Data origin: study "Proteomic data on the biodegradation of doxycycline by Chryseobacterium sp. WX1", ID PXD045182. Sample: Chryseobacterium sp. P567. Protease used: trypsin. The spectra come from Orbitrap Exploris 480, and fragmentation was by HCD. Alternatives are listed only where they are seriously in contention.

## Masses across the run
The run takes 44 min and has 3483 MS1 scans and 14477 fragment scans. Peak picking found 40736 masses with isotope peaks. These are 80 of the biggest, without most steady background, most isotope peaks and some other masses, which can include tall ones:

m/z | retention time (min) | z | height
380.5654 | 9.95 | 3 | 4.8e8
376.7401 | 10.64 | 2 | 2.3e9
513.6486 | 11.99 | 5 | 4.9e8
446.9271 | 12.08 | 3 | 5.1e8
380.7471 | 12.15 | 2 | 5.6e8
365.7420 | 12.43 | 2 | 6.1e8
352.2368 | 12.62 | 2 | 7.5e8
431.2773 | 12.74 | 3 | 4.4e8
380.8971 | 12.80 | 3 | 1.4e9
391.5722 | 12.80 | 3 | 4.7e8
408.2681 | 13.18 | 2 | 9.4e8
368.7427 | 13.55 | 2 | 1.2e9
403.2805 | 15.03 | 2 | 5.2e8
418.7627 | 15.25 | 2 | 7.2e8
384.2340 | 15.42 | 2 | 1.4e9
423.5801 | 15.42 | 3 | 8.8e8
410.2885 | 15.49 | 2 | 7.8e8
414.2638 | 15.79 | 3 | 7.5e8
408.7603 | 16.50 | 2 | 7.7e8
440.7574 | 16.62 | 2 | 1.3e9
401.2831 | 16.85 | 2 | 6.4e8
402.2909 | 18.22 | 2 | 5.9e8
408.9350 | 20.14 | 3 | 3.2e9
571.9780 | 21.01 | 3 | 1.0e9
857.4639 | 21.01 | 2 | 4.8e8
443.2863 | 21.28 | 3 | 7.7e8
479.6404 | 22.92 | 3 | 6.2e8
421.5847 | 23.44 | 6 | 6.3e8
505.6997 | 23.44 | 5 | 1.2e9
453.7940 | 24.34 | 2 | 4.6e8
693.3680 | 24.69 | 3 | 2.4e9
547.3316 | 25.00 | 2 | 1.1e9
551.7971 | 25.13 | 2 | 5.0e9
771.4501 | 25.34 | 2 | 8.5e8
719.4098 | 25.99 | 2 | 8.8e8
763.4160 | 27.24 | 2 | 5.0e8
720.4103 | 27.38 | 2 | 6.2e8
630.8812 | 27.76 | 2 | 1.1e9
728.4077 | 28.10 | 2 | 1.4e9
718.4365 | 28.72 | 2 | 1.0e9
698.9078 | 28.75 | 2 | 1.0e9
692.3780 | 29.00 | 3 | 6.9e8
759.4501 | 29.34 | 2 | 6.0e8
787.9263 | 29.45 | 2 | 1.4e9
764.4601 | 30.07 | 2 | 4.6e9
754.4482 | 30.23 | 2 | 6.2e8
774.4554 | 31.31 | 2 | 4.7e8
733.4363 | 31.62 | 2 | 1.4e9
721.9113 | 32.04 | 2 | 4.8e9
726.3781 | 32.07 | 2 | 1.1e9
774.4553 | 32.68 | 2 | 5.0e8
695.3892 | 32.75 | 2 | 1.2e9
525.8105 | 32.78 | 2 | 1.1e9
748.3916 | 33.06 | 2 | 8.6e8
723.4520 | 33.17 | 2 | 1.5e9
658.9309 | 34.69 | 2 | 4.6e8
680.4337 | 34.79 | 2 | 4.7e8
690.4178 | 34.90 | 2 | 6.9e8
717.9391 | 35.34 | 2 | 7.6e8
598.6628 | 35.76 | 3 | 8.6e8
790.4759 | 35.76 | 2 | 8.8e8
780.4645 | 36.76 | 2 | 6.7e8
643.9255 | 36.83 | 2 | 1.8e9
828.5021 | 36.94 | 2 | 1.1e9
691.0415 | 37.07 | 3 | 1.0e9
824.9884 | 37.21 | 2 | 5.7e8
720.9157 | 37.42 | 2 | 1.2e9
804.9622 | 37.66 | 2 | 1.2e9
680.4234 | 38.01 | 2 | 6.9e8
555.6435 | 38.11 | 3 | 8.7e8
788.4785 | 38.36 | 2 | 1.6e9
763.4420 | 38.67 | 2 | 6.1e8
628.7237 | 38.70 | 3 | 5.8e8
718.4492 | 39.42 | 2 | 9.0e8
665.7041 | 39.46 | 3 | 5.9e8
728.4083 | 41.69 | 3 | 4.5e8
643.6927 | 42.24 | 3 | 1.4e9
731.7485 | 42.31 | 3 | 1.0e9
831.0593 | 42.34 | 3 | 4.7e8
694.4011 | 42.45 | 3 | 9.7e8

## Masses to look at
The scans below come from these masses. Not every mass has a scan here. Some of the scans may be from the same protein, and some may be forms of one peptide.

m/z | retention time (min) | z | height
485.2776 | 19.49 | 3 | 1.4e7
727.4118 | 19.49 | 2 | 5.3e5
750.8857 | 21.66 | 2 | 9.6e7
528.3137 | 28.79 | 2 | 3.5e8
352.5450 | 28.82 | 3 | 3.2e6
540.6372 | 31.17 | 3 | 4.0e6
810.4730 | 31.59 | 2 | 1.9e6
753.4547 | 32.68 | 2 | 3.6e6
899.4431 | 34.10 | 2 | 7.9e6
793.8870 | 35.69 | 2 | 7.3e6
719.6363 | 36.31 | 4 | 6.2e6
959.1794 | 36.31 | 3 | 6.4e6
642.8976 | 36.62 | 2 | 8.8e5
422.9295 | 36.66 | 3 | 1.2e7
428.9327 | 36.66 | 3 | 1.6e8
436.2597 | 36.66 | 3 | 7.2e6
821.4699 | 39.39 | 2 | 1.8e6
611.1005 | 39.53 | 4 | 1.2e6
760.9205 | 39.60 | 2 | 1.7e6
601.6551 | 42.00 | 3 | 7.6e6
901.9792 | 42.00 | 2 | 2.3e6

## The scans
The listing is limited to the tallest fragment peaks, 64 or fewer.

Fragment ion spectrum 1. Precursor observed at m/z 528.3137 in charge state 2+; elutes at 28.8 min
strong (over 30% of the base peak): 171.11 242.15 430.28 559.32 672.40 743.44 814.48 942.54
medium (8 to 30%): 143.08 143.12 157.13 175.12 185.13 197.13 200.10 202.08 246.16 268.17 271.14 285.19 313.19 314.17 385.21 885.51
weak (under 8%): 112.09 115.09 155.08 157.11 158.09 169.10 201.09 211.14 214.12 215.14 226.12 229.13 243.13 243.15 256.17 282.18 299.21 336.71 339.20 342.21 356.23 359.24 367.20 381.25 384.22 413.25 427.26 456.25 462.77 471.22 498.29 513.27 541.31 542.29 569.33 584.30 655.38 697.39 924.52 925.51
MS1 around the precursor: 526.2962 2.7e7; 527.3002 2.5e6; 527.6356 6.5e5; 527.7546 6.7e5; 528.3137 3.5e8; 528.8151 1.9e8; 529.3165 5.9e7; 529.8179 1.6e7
Assignments: [(175.12, "y1+"), (246.16, "y2+"), (359.24, "y3+"), (430.28, "y4+"), (559.32, "y5+"), (672.40, "y6+"), (336.71, "y6++"), (743.44, "y7+"), (814.48, "y8+"), (885.51, "y9+"), (942.54, "y10+"), (171.11, "b2+"), (242.15, "b3+"), (313.19, "b4+"), (384.22, "b5+"), (697.39, "b8+"), (157.11, "y1-H2O+"), (158.09, "y1-NH3+"), (229.13, "y2-NH3+"), (342.21, "y3-NH3+"), (413.25, "y4-NH3+"), (541.31, "y5-H2O+"), (542.29, "y5-NH3+"), (655.38, "y6-NH3+"), (924.52, "y10-H2O+"), (925.51, "y10-NH3+"), (462.77, "y10-H2O++"), (143.12, "a2+"), (285.19, "a4+"), (356.23, "a5+"), (115.09, "AA-CO internal"), (143.08, "AA internal"), (157.13, "AL-CO internal"), (185.13, "AL internal"), (200.10, "GAA internal"), (201.09, "EA internal"), (214.12, "AAA internal"), (215.14, "LE-CO internal"), (243.13, "LE internal"), (256.17, "AAL internal"), (271.14, "GAAA internal"), (314.17, "ALE internal"), (385.21, "AALE internal"), (427.26, "LEAI internal"), (112.09, "imm. R-NH3")]
Call: IGAAALEAIAR (99%)
From: ATP synthase subunit c (atpE, A0A1Z3W0Z4, Chryseobacterium indologenes)

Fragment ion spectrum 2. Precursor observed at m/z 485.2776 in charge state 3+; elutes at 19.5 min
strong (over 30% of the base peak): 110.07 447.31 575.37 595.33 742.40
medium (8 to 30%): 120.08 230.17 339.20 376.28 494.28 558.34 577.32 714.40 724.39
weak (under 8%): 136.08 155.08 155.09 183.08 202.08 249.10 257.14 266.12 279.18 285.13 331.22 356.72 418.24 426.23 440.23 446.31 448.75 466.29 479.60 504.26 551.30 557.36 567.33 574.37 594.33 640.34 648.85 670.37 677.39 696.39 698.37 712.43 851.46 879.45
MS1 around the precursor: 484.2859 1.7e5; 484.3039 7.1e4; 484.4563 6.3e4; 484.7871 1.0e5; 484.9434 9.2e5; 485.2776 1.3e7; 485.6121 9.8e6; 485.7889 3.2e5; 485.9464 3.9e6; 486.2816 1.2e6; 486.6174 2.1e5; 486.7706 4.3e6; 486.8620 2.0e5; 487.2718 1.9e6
Assignments: [(376.28, "y1+"), (447.31, "y2+"), (575.37, "y3+"), (712.43, "y4+"), (356.72, "y4++"), (331.22, "b1+"), (494.28, "b2+"), (595.33, "b3+"), (742.40, "b4+"), (879.45, "b5+"), (440.23, "b5++"), (504.26, "b6++"), (557.36, "y3-H2O+"), (558.34, "y3-NH3+"), (577.32, "b3-H2O+"), (724.39, "b4-H2O+"), (466.29, "a2+"), (567.33, "a3+"), (714.40, "a4+"), (851.46, "a5+"), (479.60, "prec-NH3+++"), (257.14, "FH-CO internal"), (266.12, "HQ internal"), (285.13, "FH internal"), (110.07, "imm. H"), (120.08, "imm. F"), (136.08, "imm. Y"), (230.17, "tag ion")]
Call: [+229.1629]-TYTFHQAK[+229.1629] (99%)
From: Propionyl-CoA synthetase (prpE, A0A411DN80, Chryseobacterium indologenes)

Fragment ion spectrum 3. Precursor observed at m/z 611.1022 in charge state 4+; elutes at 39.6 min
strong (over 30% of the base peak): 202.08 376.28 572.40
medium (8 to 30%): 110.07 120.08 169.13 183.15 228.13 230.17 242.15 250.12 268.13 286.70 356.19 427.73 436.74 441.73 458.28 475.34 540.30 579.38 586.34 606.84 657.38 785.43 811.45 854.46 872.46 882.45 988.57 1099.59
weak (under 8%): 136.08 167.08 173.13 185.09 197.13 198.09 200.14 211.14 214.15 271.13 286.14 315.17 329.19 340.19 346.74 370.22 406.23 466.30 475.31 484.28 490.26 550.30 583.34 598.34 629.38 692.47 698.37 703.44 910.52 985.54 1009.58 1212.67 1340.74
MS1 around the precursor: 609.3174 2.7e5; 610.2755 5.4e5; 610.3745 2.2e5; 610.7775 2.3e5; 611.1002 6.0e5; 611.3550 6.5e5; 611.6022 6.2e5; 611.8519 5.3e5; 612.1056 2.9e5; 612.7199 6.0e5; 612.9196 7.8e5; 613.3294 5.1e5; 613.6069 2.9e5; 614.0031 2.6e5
Assignments: [(376.28, "y1+"), (475.34, "y2+"), (572.40, "y3+"), (286.70, "y3++"), (703.44, "y4+"), (988.57, "y7+"), (458.28, "b2+"), (586.34, "b3+"), (657.38, "b4+"), (785.43, "b5+"), (872.46, "b6+"), (985.54, "b7+"), (1099.59, "b8+"), (1212.67, "b9+"), (1340.74, "b10+"), (854.46, "b6-H2O+"), (629.38, "a4+"), (606.84, "prec-NH3++++"), (167.08, "PS-H2O internal"), (169.13, "PV-CO internal"), (183.15, "IP-CO internal"), (185.09, "PS internal"), (197.13, "PV internal"), (200.14, "LN-CO internal"), (211.14, "IP internal"), (214.15, "LQ-CO internal"), (228.13, "LN internal"), (242.15, "LQ internal"), (268.13, "PST-H2O internal"), (286.14, "PST internal"), (315.17, "SLN internal"), (356.19, "NLQ internal"), (230.17, "tag ion")]
Call: [+229.1629]-IDQAQSLNLQIPSTMPVK[+229.1629] (99%)
From: Ribonucleoside-diphosphate reductase subunit alpha (EU348_05175, A0A411DJS0, Chryseobacterium indologenes)

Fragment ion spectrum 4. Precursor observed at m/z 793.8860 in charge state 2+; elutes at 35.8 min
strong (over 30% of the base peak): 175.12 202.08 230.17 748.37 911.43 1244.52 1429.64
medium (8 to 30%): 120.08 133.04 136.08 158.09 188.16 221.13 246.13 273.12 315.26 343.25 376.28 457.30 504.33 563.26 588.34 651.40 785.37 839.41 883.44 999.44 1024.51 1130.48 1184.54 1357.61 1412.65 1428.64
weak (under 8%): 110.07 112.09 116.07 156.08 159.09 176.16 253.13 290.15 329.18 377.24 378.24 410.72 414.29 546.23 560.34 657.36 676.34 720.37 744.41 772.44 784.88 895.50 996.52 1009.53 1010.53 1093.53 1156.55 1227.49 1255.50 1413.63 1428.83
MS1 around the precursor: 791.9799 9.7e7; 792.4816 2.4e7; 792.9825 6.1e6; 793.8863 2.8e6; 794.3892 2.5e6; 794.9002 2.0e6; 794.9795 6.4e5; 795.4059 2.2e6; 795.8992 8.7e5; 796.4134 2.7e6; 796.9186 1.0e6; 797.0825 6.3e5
Assignments: [(175.12, "y1+"), (290.15, "y2+"), (563.26, "y4+"), (676.34, "y5+"), (839.41, "y6+"), (999.44, "y7+"), (1130.48, "y8+"), (1244.52, "y9+"), (343.25, "b1+"), (457.30, "b2+"), (588.34, "b3+"), (748.37, "b4+"), (911.43, "b5+"), (1024.51, "b6+"), (1184.54, "b7+"), (1412.65, "b9+"), (158.09, "y1-NH3+"), (273.12, "y2-NH3+"), (546.23, "y4-NH3+"), (1227.49, "y9-NH3+"), (315.26, "a1+"), (560.34, "a3+"), (720.37, "a4+"), (883.44, "a5+"), (996.52, "a6+"), (1156.55, "a7+"), (784.88, "prec-H2O++"), (785.37, "prec-NH3++"), (112.09, "imm. R-NH3"), (133.04, "imm. C(cam)"), (136.08, "imm. Y"), (230.17, "tag ion")]
Call: [+229.1629]-LNMC[+57.0215]YLC[+57.0215]IDR (99%)
From: Propionyl-CoA synthetase (prpE, A0A411DN80, Chryseobacterium indologenes)

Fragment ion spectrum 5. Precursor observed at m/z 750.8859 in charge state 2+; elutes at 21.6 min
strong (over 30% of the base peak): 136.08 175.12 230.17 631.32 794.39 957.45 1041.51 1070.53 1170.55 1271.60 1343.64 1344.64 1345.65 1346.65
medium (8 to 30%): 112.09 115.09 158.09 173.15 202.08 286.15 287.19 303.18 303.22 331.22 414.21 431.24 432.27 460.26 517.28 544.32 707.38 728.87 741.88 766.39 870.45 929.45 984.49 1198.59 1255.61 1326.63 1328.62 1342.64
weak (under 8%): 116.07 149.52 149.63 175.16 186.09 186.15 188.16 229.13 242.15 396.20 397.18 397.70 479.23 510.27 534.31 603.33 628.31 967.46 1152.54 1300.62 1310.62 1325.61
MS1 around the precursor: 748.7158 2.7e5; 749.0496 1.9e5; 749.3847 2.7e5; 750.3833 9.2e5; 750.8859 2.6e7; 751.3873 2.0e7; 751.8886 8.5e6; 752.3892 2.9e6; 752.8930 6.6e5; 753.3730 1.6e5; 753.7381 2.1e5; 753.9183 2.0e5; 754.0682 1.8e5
Assignments: [(175.12, "y1+"), (303.18, "y3+"), (431.24, "y4+"), (544.32, "y5+"), (707.38, "y6+"), (870.45, "y7+"), (984.49, "y8+"), (1041.51, "y9+"), (1170.55, "y10+"), (331.22, "b1+"), (460.26, "b2+"), (517.28, "b3+"), (631.32, "b4+"), (794.39, "b5+"), (957.45, "b6+"), (1070.53, "b7+"), (1198.59, "b8+"), (1255.61, "b9+"), (158.09, "y1-NH3+"), (229.13, "y2-NH3+"), (286.15, "y3-NH3+"), (414.21, "y4-NH3+"), (967.46, "y8-NH3+"), (1152.54, "y10-H2O+"), (303.22, "a1+"), (432.27, "a2+"), (603.33, "a4+"), (766.39, "a5+"), (929.45, "a6+"), (741.88, "prec-H2O++"), (186.09, "QG internal"), (242.15, "LQ internal"), (112.09, "imm. R-NH3"), (136.08, "imm. Y"), (230.17, "tag ion")]
Call: [+229.1629]-TEGNYYLQGAR (99%)
From: Ribonucleoside-diphosphate reductase subunit alpha (EU348_05175, A0A411DJS0, Chryseobacterium indologenes)

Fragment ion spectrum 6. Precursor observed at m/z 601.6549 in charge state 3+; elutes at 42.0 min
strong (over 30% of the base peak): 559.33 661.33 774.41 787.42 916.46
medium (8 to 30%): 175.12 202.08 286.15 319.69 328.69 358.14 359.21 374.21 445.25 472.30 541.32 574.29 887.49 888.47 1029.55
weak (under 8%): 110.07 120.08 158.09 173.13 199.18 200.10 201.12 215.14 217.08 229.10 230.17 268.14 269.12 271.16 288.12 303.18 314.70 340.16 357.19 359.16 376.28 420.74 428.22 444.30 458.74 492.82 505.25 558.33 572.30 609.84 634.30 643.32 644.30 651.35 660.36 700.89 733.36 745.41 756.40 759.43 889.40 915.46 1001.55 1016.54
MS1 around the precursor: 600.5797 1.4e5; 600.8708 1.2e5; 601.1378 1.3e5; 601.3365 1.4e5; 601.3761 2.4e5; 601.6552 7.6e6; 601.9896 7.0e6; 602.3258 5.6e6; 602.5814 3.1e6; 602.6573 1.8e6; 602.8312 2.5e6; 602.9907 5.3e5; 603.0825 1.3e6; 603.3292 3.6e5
Assignments: [(175.12, "y1+"), (303.18, "y2+"), (374.21, "y3+"), (445.25, "y4+"), (574.29, "y5+"), (661.33, "y6+"), (774.41, "y7+"), (887.49, "y8+"), (1016.54, "y9+"), (359.21, "b1+"), (472.30, "b2+"), (559.33, "b3+"), (787.42, "b5+"), (916.46, "b6+"), (1029.55, "b7+"), (158.09, "y1-NH3+"), (286.15, "y2-NH3+"), (357.19, "y3-NH3+"), (428.22, "y4-NH3+"), (643.32, "y6-H2O+"), (644.30, "y6-NH3+"), (756.40, "y7-H2O+"), (541.32, "b3-H2O+"), (444.30, "a2+"), (759.43, "a5+"), (888.47, "a6+"), (1001.55, "a7+"), (173.13, "IS-CO internal"), (200.10, "AQ internal"), (201.12, "IS internal"), (217.08, "SQ[+0.9840] internal"), (229.10, "PM internal"), (288.12, "SQ[+0.9840]A internal"), (358.14, "PME internal"), (359.16, "SQ[+0.9840]AA internal"), (230.17, "tag ion")]
Call: [+229.1629]-EISPMEIISQ[+0.9840]AAQR (99%)
From: Ribonucleoside-diphosphate reductase subunit alpha (EU348_05175, A0A411DJS0, Chryseobacterium indologenes)

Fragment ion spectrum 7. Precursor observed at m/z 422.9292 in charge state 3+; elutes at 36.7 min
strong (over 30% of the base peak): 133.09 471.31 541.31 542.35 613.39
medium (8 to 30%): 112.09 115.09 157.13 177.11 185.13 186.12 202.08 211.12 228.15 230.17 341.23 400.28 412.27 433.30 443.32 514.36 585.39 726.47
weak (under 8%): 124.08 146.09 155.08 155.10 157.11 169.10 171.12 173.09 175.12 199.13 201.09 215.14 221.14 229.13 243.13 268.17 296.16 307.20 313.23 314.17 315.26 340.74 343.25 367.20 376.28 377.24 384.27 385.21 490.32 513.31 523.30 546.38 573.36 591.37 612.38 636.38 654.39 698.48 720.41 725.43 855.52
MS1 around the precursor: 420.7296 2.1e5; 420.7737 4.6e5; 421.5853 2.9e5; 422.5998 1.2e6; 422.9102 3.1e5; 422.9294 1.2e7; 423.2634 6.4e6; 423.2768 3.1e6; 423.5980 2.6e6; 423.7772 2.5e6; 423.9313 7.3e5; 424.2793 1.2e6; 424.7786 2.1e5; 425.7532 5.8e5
Assignments: no ion series assigned
Call: none found

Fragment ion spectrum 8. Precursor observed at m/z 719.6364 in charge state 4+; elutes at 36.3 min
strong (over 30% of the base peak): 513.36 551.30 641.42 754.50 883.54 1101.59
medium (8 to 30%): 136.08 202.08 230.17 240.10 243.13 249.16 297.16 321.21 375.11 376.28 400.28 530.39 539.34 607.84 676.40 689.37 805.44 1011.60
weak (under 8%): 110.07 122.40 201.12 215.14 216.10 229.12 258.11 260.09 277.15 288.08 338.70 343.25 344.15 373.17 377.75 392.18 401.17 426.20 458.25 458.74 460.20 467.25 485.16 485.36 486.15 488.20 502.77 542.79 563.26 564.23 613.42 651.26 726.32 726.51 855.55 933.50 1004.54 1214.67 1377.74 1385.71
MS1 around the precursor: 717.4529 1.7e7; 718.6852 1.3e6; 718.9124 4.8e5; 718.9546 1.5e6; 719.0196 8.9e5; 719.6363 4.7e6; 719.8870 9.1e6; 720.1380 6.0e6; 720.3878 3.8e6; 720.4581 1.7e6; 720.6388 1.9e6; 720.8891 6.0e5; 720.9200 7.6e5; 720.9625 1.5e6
Assignments: [(376.28, "y1+"), (539.34, "y2+"), (676.40, "y3+"), (338.70, "y3++"), (805.44, "y4+"), (933.50, "y5+"), (467.25, "y5++"), (1004.54, "y6+"), (502.77, "y6++"), (1101.59, "y7+"), (551.30, "y7++"), (1214.67, "y8+"), (607.84, "y8++"), (1377.74, "y9+"), (689.37, "y9++"), (343.25, "b1+"), (400.28, "b2+"), (513.36, "b3+"), (641.42, "b4+"), (754.50, "b5+"), (883.54, "b6+"), (1011.60, "b7+"), (1385.71, "b11+"), (458.25, "y5-H2O++"), (458.74, "y5-NH3++"), (542.79, "y7-NH3++"), (485.36, "a3+"), (613.42, "a4+"), (726.51, "a5+"), (855.55, "a6+"), (201.12, "DI-CO internal"), (215.14, "LE-CO internal"), (216.10, "QS internal"), (229.12, "DI internal"), (240.10, "EQ-H2O internal"), (243.13, "LE internal"), (249.16, "IY-CO internal"), (258.11, "EQ internal"), (260.09, "SGD internal"), (277.15, "IY internal"), (288.08, "GDD internal"), (297.16, "PAQ internal"), (344.15, "DDI internal"), (375.11, "SGDD internal"), (392.18, "DIY internal"), (401.17, "GDDI internal"), (426.20, "PAQE internal"), (563.26, "PAQEH internal"), (726.32, "PAQEHY internal"), (110.07, "imm. H"), (136.08, "imm. Y"), (230.17, "tag ion")]
Call: [+229.1629]-LGIQLEQSGDDIYIPAQEHYK[+229.1629] (99%)
From: UDP-N-acetylglucosamine 1-carboxyvinyltransferase (murA, A0A411DK22, Chryseobacterium indologenes)

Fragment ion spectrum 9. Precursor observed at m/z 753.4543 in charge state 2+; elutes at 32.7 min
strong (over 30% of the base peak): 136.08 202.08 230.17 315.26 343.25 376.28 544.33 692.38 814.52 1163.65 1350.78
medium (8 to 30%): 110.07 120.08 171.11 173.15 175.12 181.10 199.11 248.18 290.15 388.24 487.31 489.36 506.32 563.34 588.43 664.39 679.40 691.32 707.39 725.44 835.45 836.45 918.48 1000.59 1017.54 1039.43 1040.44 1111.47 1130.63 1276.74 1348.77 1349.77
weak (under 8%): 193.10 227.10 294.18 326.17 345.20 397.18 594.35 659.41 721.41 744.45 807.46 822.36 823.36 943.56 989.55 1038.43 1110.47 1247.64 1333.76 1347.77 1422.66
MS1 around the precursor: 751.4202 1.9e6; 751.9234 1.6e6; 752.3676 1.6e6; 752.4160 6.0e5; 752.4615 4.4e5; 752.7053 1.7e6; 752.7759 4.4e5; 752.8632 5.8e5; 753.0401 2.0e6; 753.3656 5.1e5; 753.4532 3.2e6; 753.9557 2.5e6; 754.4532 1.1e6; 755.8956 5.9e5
Assignments: [(376.28, "y1+"), (489.36, "y2+"), (588.43, "y3+"), (814.52, "y5+"), (943.56, "y6+"), (1000.59, "y7+"), (1163.65, "y8+"), (343.25, "b1+"), (506.32, "b2+"), (563.34, "b3+"), (692.38, "b4+"), (918.48, "b6+"), (1017.54, "b7+"), (1130.63, "b8+"), (315.26, "a1+"), (664.39, "a4+"), (989.55, "a7+"), (744.45, "prec-H2O++"), (199.11, "EP-CO internal"), (227.10, "EP internal"), (326.17, "PEV internal"), (136.08, "imm. Y"), (230.17, "tag ion")]
Call: [+229.1629]-IYGEPEVLK[+229.1629] (99%)
From: Ribonucleoside-diphosphate reductase subunit alpha (EU348_05175, A0A411DJS0, Chryseobacterium indologenes)

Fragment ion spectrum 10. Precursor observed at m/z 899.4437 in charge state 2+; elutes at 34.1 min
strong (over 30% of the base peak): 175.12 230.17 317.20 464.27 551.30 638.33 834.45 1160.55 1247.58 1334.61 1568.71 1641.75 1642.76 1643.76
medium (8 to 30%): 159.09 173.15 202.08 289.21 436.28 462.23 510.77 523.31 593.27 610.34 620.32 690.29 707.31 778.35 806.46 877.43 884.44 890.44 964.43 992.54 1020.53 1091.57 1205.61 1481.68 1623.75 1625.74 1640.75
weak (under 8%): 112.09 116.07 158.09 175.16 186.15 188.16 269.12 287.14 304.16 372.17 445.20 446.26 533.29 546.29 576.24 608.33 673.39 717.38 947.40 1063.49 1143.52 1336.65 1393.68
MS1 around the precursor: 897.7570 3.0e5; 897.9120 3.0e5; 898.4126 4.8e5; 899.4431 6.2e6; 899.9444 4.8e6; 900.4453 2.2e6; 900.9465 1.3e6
Assignments: [(175.12, "y1+"), (304.16, "y2+"), (462.23, "y4+"), (593.27, "y5+"), (707.31, "y6+"), (778.35, "y7+"), (964.43, "y8+"), (1063.49, "y9+"), (1160.55, "y10+"), (1247.58, "y11+"), (1334.61, "y12+"), (1481.68, "y13+"), (317.20, "b1+"), (464.27, "b2+"), (551.30, "b3+"), (638.33, "b4+"), (834.45, "b6+"), (1020.53, "b7+"), (1091.57, "b8+"), (1205.61, "b9+"), (1336.65, "b10+"), (1393.68, "b11+"), (1623.75, "b13+"), (158.09, "y1-NH3+"), (287.14, "y2-NH3+"), (445.20, "y4-NH3+"), (576.24, "y5-NH3+"), (690.29, "y6-NH3+"), (947.40, "y8-NH3+"), (1143.52, "y10-NH3+"), (446.26, "b2-H2O+"), (533.29, "b3-H2O+"), (620.32, "b4-H2O+"), (717.38, "b5-H2O+"), (289.21, "a1+"), (436.28, "a2+"), (523.31, "a3+"), (610.34, "a4+"), (806.46, "a6+"), (992.54, "a7+"), (890.44, "prec-H2O++"), (372.17, "WAN internal"), (112.09, "imm. R-NH3"), (159.09, "imm. W"), (230.17, "tag ion")]
Call: [+229.1629]-SFSSPVWANMGTER (99%)
From: Ribonucleoside-diphosphate reductase subunit alpha (EU348_05175, A0A411DJS0, Chryseobacterium indologenes)

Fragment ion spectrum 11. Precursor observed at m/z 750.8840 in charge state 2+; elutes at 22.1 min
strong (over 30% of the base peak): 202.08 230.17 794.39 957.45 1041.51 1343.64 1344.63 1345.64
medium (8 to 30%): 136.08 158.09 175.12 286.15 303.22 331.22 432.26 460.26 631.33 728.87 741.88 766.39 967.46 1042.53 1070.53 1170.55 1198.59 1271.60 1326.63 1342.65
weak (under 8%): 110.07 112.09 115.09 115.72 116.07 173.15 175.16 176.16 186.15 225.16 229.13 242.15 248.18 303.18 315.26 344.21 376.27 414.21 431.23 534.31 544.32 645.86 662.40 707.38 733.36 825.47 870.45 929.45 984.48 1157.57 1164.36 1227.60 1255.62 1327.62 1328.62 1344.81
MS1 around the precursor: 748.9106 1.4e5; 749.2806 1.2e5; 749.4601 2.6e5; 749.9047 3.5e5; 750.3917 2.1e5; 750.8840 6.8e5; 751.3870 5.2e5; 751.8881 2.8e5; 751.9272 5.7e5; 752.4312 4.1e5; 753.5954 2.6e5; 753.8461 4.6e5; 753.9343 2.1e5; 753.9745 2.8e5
The same precursor as scan 5. Shared peaks include that scan's y3+, y4+, y5+, y6+, y7+, y8+, y9+ and y10+.
Assignments: [(175.12, "y1+"), (303.18, "y3+"), (431.23, "y4+"), (544.32, "y5+"), (707.38, "y6+"), (870.45, "y7+"), (984.48, "y8+"), (1041.51, "y9+"), (1170.55, "y10+"), (331.22, "b1+"), (460.26, "b2+"), (631.33, "b4+"), (794.39, "b5+"), (957.45, "b6+"), (1070.53, "b7+"), (1198.59, "b8+"), (1255.62, "b9+"), (158.09, "y1-NH3+"), (229.13, "y2-NH3+"), (286.15, "y3-NH3+"), (414.21, "y4-NH3+"), (967.46, "y8-NH3+"), (303.22, "a1+"), (432.26, "a2+"), (766.39, "a5+"), (929.45, "a6+"), (741.88, "prec-H2O++"), (242.15, "LQ internal"), (112.09, "imm. R-NH3"), (136.08, "imm. Y"), (230.17, "tag ion")]
Call: [+229.1629]-TEGNYYLQGAR (99%)
From: Ribonucleoside-diphosphate reductase subunit alpha (EU348_05175, A0A411DJS0, Chryseobacterium indologenes)

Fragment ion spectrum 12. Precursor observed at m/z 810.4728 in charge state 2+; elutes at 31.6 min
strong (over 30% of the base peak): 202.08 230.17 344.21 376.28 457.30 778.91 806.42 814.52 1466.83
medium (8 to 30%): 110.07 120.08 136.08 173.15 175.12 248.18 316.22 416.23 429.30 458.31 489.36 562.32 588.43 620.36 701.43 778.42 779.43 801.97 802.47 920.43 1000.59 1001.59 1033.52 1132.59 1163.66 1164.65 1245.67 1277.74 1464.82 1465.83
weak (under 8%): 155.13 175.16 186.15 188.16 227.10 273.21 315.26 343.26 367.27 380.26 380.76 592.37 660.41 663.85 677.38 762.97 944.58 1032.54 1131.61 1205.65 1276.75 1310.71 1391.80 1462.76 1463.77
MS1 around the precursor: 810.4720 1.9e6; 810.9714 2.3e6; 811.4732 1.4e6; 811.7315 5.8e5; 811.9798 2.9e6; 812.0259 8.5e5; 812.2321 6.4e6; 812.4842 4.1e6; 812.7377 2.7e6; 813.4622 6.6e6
Compared with scan 9, this peptide measures about 114.04 Da heavier. The peaks in common include scan 9's y1+, y2+, y3+, y5+, y7+ and y8+. Shifted by that mass: scan 9's b1+ to 457.30 (b2+ here), b2+ to 620.36 (b3+ here), b3+ to 677.38 (b4+ here), b4+ to 806.42 (b5+ here).
Assignments: [(376.28, "y1+"), (489.36, "y2+"), (588.43, "y3+"), (814.52, "y5+"), (1000.59, "y7+"), (1163.66, "y8+"), (344.21, "b1+"), (457.30, "b2+"), (620.36, "b3+"), (677.38, "b4+"), (806.42, "b5+"), (316.22, "a1+"), (429.30, "a2+"), (592.37, "a3+"), (136.08, "imm. Y"), (230.17, "tag ion")]
Call: [+229.1629]-NIYGEPEVLK[+229.1629] (99%)
From: Ribonucleoside-diphosphate reductase subunit alpha (EU348_05175, A0A411DJS0, Chryseobacterium indologenes)

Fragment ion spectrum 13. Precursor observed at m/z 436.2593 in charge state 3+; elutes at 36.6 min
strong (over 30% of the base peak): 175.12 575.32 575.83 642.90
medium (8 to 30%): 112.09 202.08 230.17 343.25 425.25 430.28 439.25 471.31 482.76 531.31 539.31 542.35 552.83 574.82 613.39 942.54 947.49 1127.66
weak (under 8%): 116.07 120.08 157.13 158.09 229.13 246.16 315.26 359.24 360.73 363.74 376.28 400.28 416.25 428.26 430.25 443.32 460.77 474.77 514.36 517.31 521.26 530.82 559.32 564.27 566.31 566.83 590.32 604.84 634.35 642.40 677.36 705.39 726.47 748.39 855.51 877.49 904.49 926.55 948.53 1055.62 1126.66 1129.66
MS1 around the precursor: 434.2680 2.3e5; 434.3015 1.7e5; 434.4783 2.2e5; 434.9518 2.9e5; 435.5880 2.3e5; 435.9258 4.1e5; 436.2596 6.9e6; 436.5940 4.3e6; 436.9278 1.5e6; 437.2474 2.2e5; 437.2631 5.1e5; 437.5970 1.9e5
Relative to scan 1, the neutral mass is about 251.14 Da heavier. Shared peaks include scan 1's y1+, y2+ and y3+. Moved by the same mass: that scan's b8+ to 948.53.
Assignments: [(175.12, "y1+"), (246.16, "y2+"), (359.24, "y3+"), (482.76, "y10++"), (343.25, "b1+"), (400.28, "b2+"), (471.31, "b3+"), (542.35, "b4+"), (613.39, "b5+"), (726.47, "b6+"), (877.49, "b7+"), (948.53, "b8+"), (158.09, "y1-NH3+"), (229.13, "y2-NH3+"), (564.27, "y5-NH3+"), (677.36, "y6-NH3+"), (748.39, "y7-NH3+"), (947.49, "y10-NH3+"), (315.26, "a1+"), (443.32, "a3+"), (514.36, "a4+"), (112.09, "imm. R-NH3"), (230.17, "tag ion")]
Call: [+229.1629]-IGAAALEAIAR + a sodium ion in place of a proton (+21.982 Da) (site open) (90%)
From: ATP synthase subunit c (atpE, A0A1Z3W0Z4, Chryseobacterium indologenes)

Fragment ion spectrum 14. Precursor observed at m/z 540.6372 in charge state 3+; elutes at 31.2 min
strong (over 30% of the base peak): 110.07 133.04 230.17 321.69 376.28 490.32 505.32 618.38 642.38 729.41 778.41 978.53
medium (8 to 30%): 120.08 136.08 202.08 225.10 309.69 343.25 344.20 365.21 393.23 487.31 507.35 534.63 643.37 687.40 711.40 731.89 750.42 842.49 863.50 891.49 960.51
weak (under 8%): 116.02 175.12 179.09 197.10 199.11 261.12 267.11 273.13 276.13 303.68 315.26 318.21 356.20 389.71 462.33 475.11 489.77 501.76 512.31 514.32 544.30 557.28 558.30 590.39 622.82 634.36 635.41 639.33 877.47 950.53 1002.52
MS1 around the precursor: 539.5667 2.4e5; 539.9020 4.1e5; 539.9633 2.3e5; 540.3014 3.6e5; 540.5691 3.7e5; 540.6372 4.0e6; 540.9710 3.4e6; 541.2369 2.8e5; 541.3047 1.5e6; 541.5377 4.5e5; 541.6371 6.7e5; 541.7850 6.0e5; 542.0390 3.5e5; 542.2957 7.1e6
Assignments: [(376.28, "y1+"), (505.32, "y2+"), (642.38, "y3+"), (321.69, "y3++"), (729.41, "y4+"), (365.21, "y4++"), (842.49, "y5+"), (1002.52, "y6+"), (501.76, "y6++"), (639.33, "y8++"), (343.25, "b1+"), (490.32, "b2+"), (618.38, "b3+"), (778.41, "b4+"), (891.49, "b5+"), (978.53, "b6+"), (558.30, "b7++"), (622.82, "b8++"), (487.31, "y2-H2O+"), (711.40, "y4-H2O+"), (356.20, "y4-H2O++"), (557.28, "y7-NH3++"), (960.51, "b6-H2O+"), (315.26, "a1+"), (462.33, "a2+"), (590.39, "a3+"), (750.42, "a4+"), (863.50, "a5+"), (950.53, "a6+"), (534.63, "prec-H2O+++"), (197.10, "SH-CO internal"), (225.10, "SH internal"), (267.11, "HE internal"), (276.13, "FQ internal"), (110.07, "imm. H"), (120.08, "imm. F"), (133.04, "imm. C(cam)"), (230.17, "tag ion")]
Call: [+229.1629]-LFQC[+57.0215]LSHEK[+229.1629] (99%)
From: Bifunctional aspartate kinase/homoserine dehydrogenase I (thrA, A0A411DK89, Chryseobacterium indologenes)

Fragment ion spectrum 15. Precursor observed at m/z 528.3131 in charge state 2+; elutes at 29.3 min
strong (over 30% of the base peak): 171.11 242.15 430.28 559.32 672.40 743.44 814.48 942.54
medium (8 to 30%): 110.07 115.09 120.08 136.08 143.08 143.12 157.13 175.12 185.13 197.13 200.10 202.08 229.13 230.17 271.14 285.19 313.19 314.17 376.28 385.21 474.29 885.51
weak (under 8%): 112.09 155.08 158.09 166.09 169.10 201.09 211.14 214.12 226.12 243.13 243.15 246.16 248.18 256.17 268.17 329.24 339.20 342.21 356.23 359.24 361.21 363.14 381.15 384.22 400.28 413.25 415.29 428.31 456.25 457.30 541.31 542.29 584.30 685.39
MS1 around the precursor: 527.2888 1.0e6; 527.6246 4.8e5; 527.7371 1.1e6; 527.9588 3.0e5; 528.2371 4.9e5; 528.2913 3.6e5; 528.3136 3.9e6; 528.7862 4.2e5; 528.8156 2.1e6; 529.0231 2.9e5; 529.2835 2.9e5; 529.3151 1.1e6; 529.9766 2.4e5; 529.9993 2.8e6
The same precursor as scan 1. The peaks in common include that scan's y3+, y4+, y5+, y6+, y7+, y8+, y9+ and y10+.
Assignments: [(175.12, "y1+"), (246.16, "y2+"), (359.24, "y3+"), (430.28, "y4+"), (559.32, "y5+"), (672.40, "y6+"), (743.44, "y7+"), (814.48, "y8+"), (885.51, "y9+"), (942.54, "y10+"), (171.11, "b2+"), (242.15, "b3+"), (313.19, "b4+"), (384.22, "b5+"), (158.09, "y1-NH3+"), (229.13, "y2-NH3+"), (342.21, "y3-NH3+"), (413.25, "y4-NH3+"), (541.31, "y5-H2O+"), (542.29, "y5-NH3+"), (143.12, "a2+"), (285.19, "a4+"), (356.23, "a5+"), (115.09, "AA-CO internal"), (143.08, "AA internal"), (157.13, "AL-CO internal"), (185.13, "AL internal"), (200.10, "GAA internal"), (201.09, "EA internal"), (214.12, "AAA internal"), (243.13, "LE internal"), (256.17, "AAL internal"), (271.14, "GAAA internal"), (314.17, "ALE internal"), (385.21, "AALE internal"), (112.09, "imm. R-NH3")]
Call: IGAAALEAIAR (99%)
From: ATP synthase subunit c (atpE, A0A1Z3W0Z4, Chryseobacterium indologenes)

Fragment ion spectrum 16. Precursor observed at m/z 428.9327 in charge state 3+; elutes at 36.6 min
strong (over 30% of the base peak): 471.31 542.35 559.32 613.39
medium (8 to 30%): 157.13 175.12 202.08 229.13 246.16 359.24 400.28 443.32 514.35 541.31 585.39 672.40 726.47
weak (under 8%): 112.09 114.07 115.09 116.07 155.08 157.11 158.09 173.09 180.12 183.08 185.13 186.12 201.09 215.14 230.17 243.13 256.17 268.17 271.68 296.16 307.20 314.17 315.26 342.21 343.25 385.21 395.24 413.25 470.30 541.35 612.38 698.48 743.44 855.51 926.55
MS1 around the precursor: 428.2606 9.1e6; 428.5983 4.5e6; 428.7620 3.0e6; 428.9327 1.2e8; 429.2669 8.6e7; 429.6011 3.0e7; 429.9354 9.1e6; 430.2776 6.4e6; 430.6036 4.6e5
Compared with scan 1, this peptide measures about 229.16 Da heavier. Shared peaks include scan 1's y1+, y2+, y3+, y5+, y6+ and y7+. Moved by the same mass: scan 1's b2+ to 400.28, b3+ to 471.31, b4+ to 542.35, b5+ to 613.39, b8+ to 926.55.
Assignments: [(175.12, "y1+"), (246.16, "y2+"), (359.24, "y3+"), (180.12, "y3++"), (559.32, "y5+"), (672.40, "y6+"), (743.44, "y7+"), (343.25, "b1+"), (400.28, "b2+"), (471.31, "b3+"), (542.35, "b4+"), (613.39, "b5+"), (726.47, "b6+"), (855.51, "b7+"), (926.55, "b8+"), (157.11, "y1-H2O+"), (158.09, "y1-NH3+"), (229.13, "y2-NH3+"), (342.21, "y3-NH3+"), (413.25, "y4-NH3+"), (541.31, "y5-H2O+"), (315.26, "a1+"), (443.32, "a3+"), (514.35, "a4+"), (585.39, "a5+"), (698.48, "a6+"), (157.13, "AL-CO internal"), (173.09, "EA-CO internal"), (183.08, "EA-H2O internal"), (185.13, "AL internal"), (201.09, "EA internal"), (215.14, "LE-CO internal"), (243.13, "LE internal"), (256.17, "AAL internal"), (296.16, "ALE-H2O internal"), (314.17, "ALE internal"), (385.21, "AALE internal"), (112.09, "imm. R-NH3"), (230.17, "tag ion")]
Call: [+229.1629]-IGAAALEAIAR (99%)
From: ATP synthase subunit c (atpE, A0A1Z3W0Z4, Chryseobacterium indologenes)

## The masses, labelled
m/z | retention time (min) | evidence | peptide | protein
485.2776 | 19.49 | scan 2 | [+229.1629]-TYTFHQAK[+229.1629] | prpE
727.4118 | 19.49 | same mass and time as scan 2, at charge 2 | [+229.1629]-TYTFHQAK[+229.1629] | prpE
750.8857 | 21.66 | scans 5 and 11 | [+229.1629]-TEGNYYLQGAR | Ribonucleoside-diphosphate reductase subunit alpha (A0A411DJS0)
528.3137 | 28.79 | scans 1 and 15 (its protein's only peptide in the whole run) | IGAAALEAIAR | atpE (rests on one peptide)
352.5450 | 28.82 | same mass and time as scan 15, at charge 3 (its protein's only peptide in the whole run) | IGAAALEAIAR | atpE (rests on one peptide)
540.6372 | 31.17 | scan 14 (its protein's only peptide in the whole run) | [+229.1629]-LFQC[+57.0215]LSHEK[+229.1629] | thrA (rests on one peptide)
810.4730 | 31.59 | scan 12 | [+229.1629]-NIYGEPEVLK[+229.1629] | Ribonucleoside-diphosphate reductase subunit alpha (A0A411DJS0)
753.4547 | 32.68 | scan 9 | [+229.1629]-IYGEPEVLK[+229.1629] | Ribonucleoside-diphosphate reductase subunit alpha (A0A411DJS0)
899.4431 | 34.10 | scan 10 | [+229.1629]-SFSSPVWANMGTER | Ribonucleoside-diphosphate reductase subunit alpha (A0A411DJS0)
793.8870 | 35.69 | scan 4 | [+229.1629]-LNMC[+57.0215]YLC[+57.0215]IDR | prpE
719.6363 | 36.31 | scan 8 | [+229.1629]-LGIQLEQSGDDIYIPAQEHYK[+229.1629] | murA
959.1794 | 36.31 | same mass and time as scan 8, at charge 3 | [+229.1629]-LGIQLEQSGDDIYIPAQEHYK[+229.1629] | murA
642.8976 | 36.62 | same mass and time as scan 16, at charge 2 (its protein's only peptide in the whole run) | [+229.1629]-IGAAALEAIAR | atpE (rests on one peptide)
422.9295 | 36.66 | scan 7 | unlabelled | -
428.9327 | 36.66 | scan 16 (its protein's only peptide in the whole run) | [+229.1629]-IGAAALEAIAR | atpE (rests on one peptide)
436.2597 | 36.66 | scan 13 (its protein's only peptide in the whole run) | [+229.1629]-IGAAALEAIAR, carrying a sodium ion in place of a proton (+21.982 Da) at an undetermined site | atpE (rests on one peptide)
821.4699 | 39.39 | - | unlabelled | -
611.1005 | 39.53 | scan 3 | [+229.1629]-IDQAQSLNLQIPSTMPVK[+229.1629] | Ribonucleoside-diphosphate reductase subunit alpha (A0A411DJS0)
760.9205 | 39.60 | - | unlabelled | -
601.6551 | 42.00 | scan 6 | [+229.1629]-EISPMEIISQ[+0.9840]AAQR | Ribonucleoside-diphosphate reductase subunit alpha (A0A411DJS0)
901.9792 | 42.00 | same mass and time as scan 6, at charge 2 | [+229.1629]-EISPMEIISQ[+0.9840]AAQR | Ribonucleoside-diphosphate reductase subunit alpha (A0A411DJS0)

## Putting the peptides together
- Scans 2 and 4: 2 peptides of Propionyl-CoA synthetase (prpE, A0A411DN80, Chryseobacterium indologenes). These scans cover residues 51-60 and 84-91 of its 628 residues.
- Scans 3, 5, 6, 9, 10, 11 and 12: 6 peptides of Ribonucleoside-diphosphate reductase subunit alpha (EU348_05175, A0A411DJS0, Chryseobacterium indologenes). These scans cover residues 64-77, 305-315, 371-380, 477-490 and 494-511 of its 552 residues.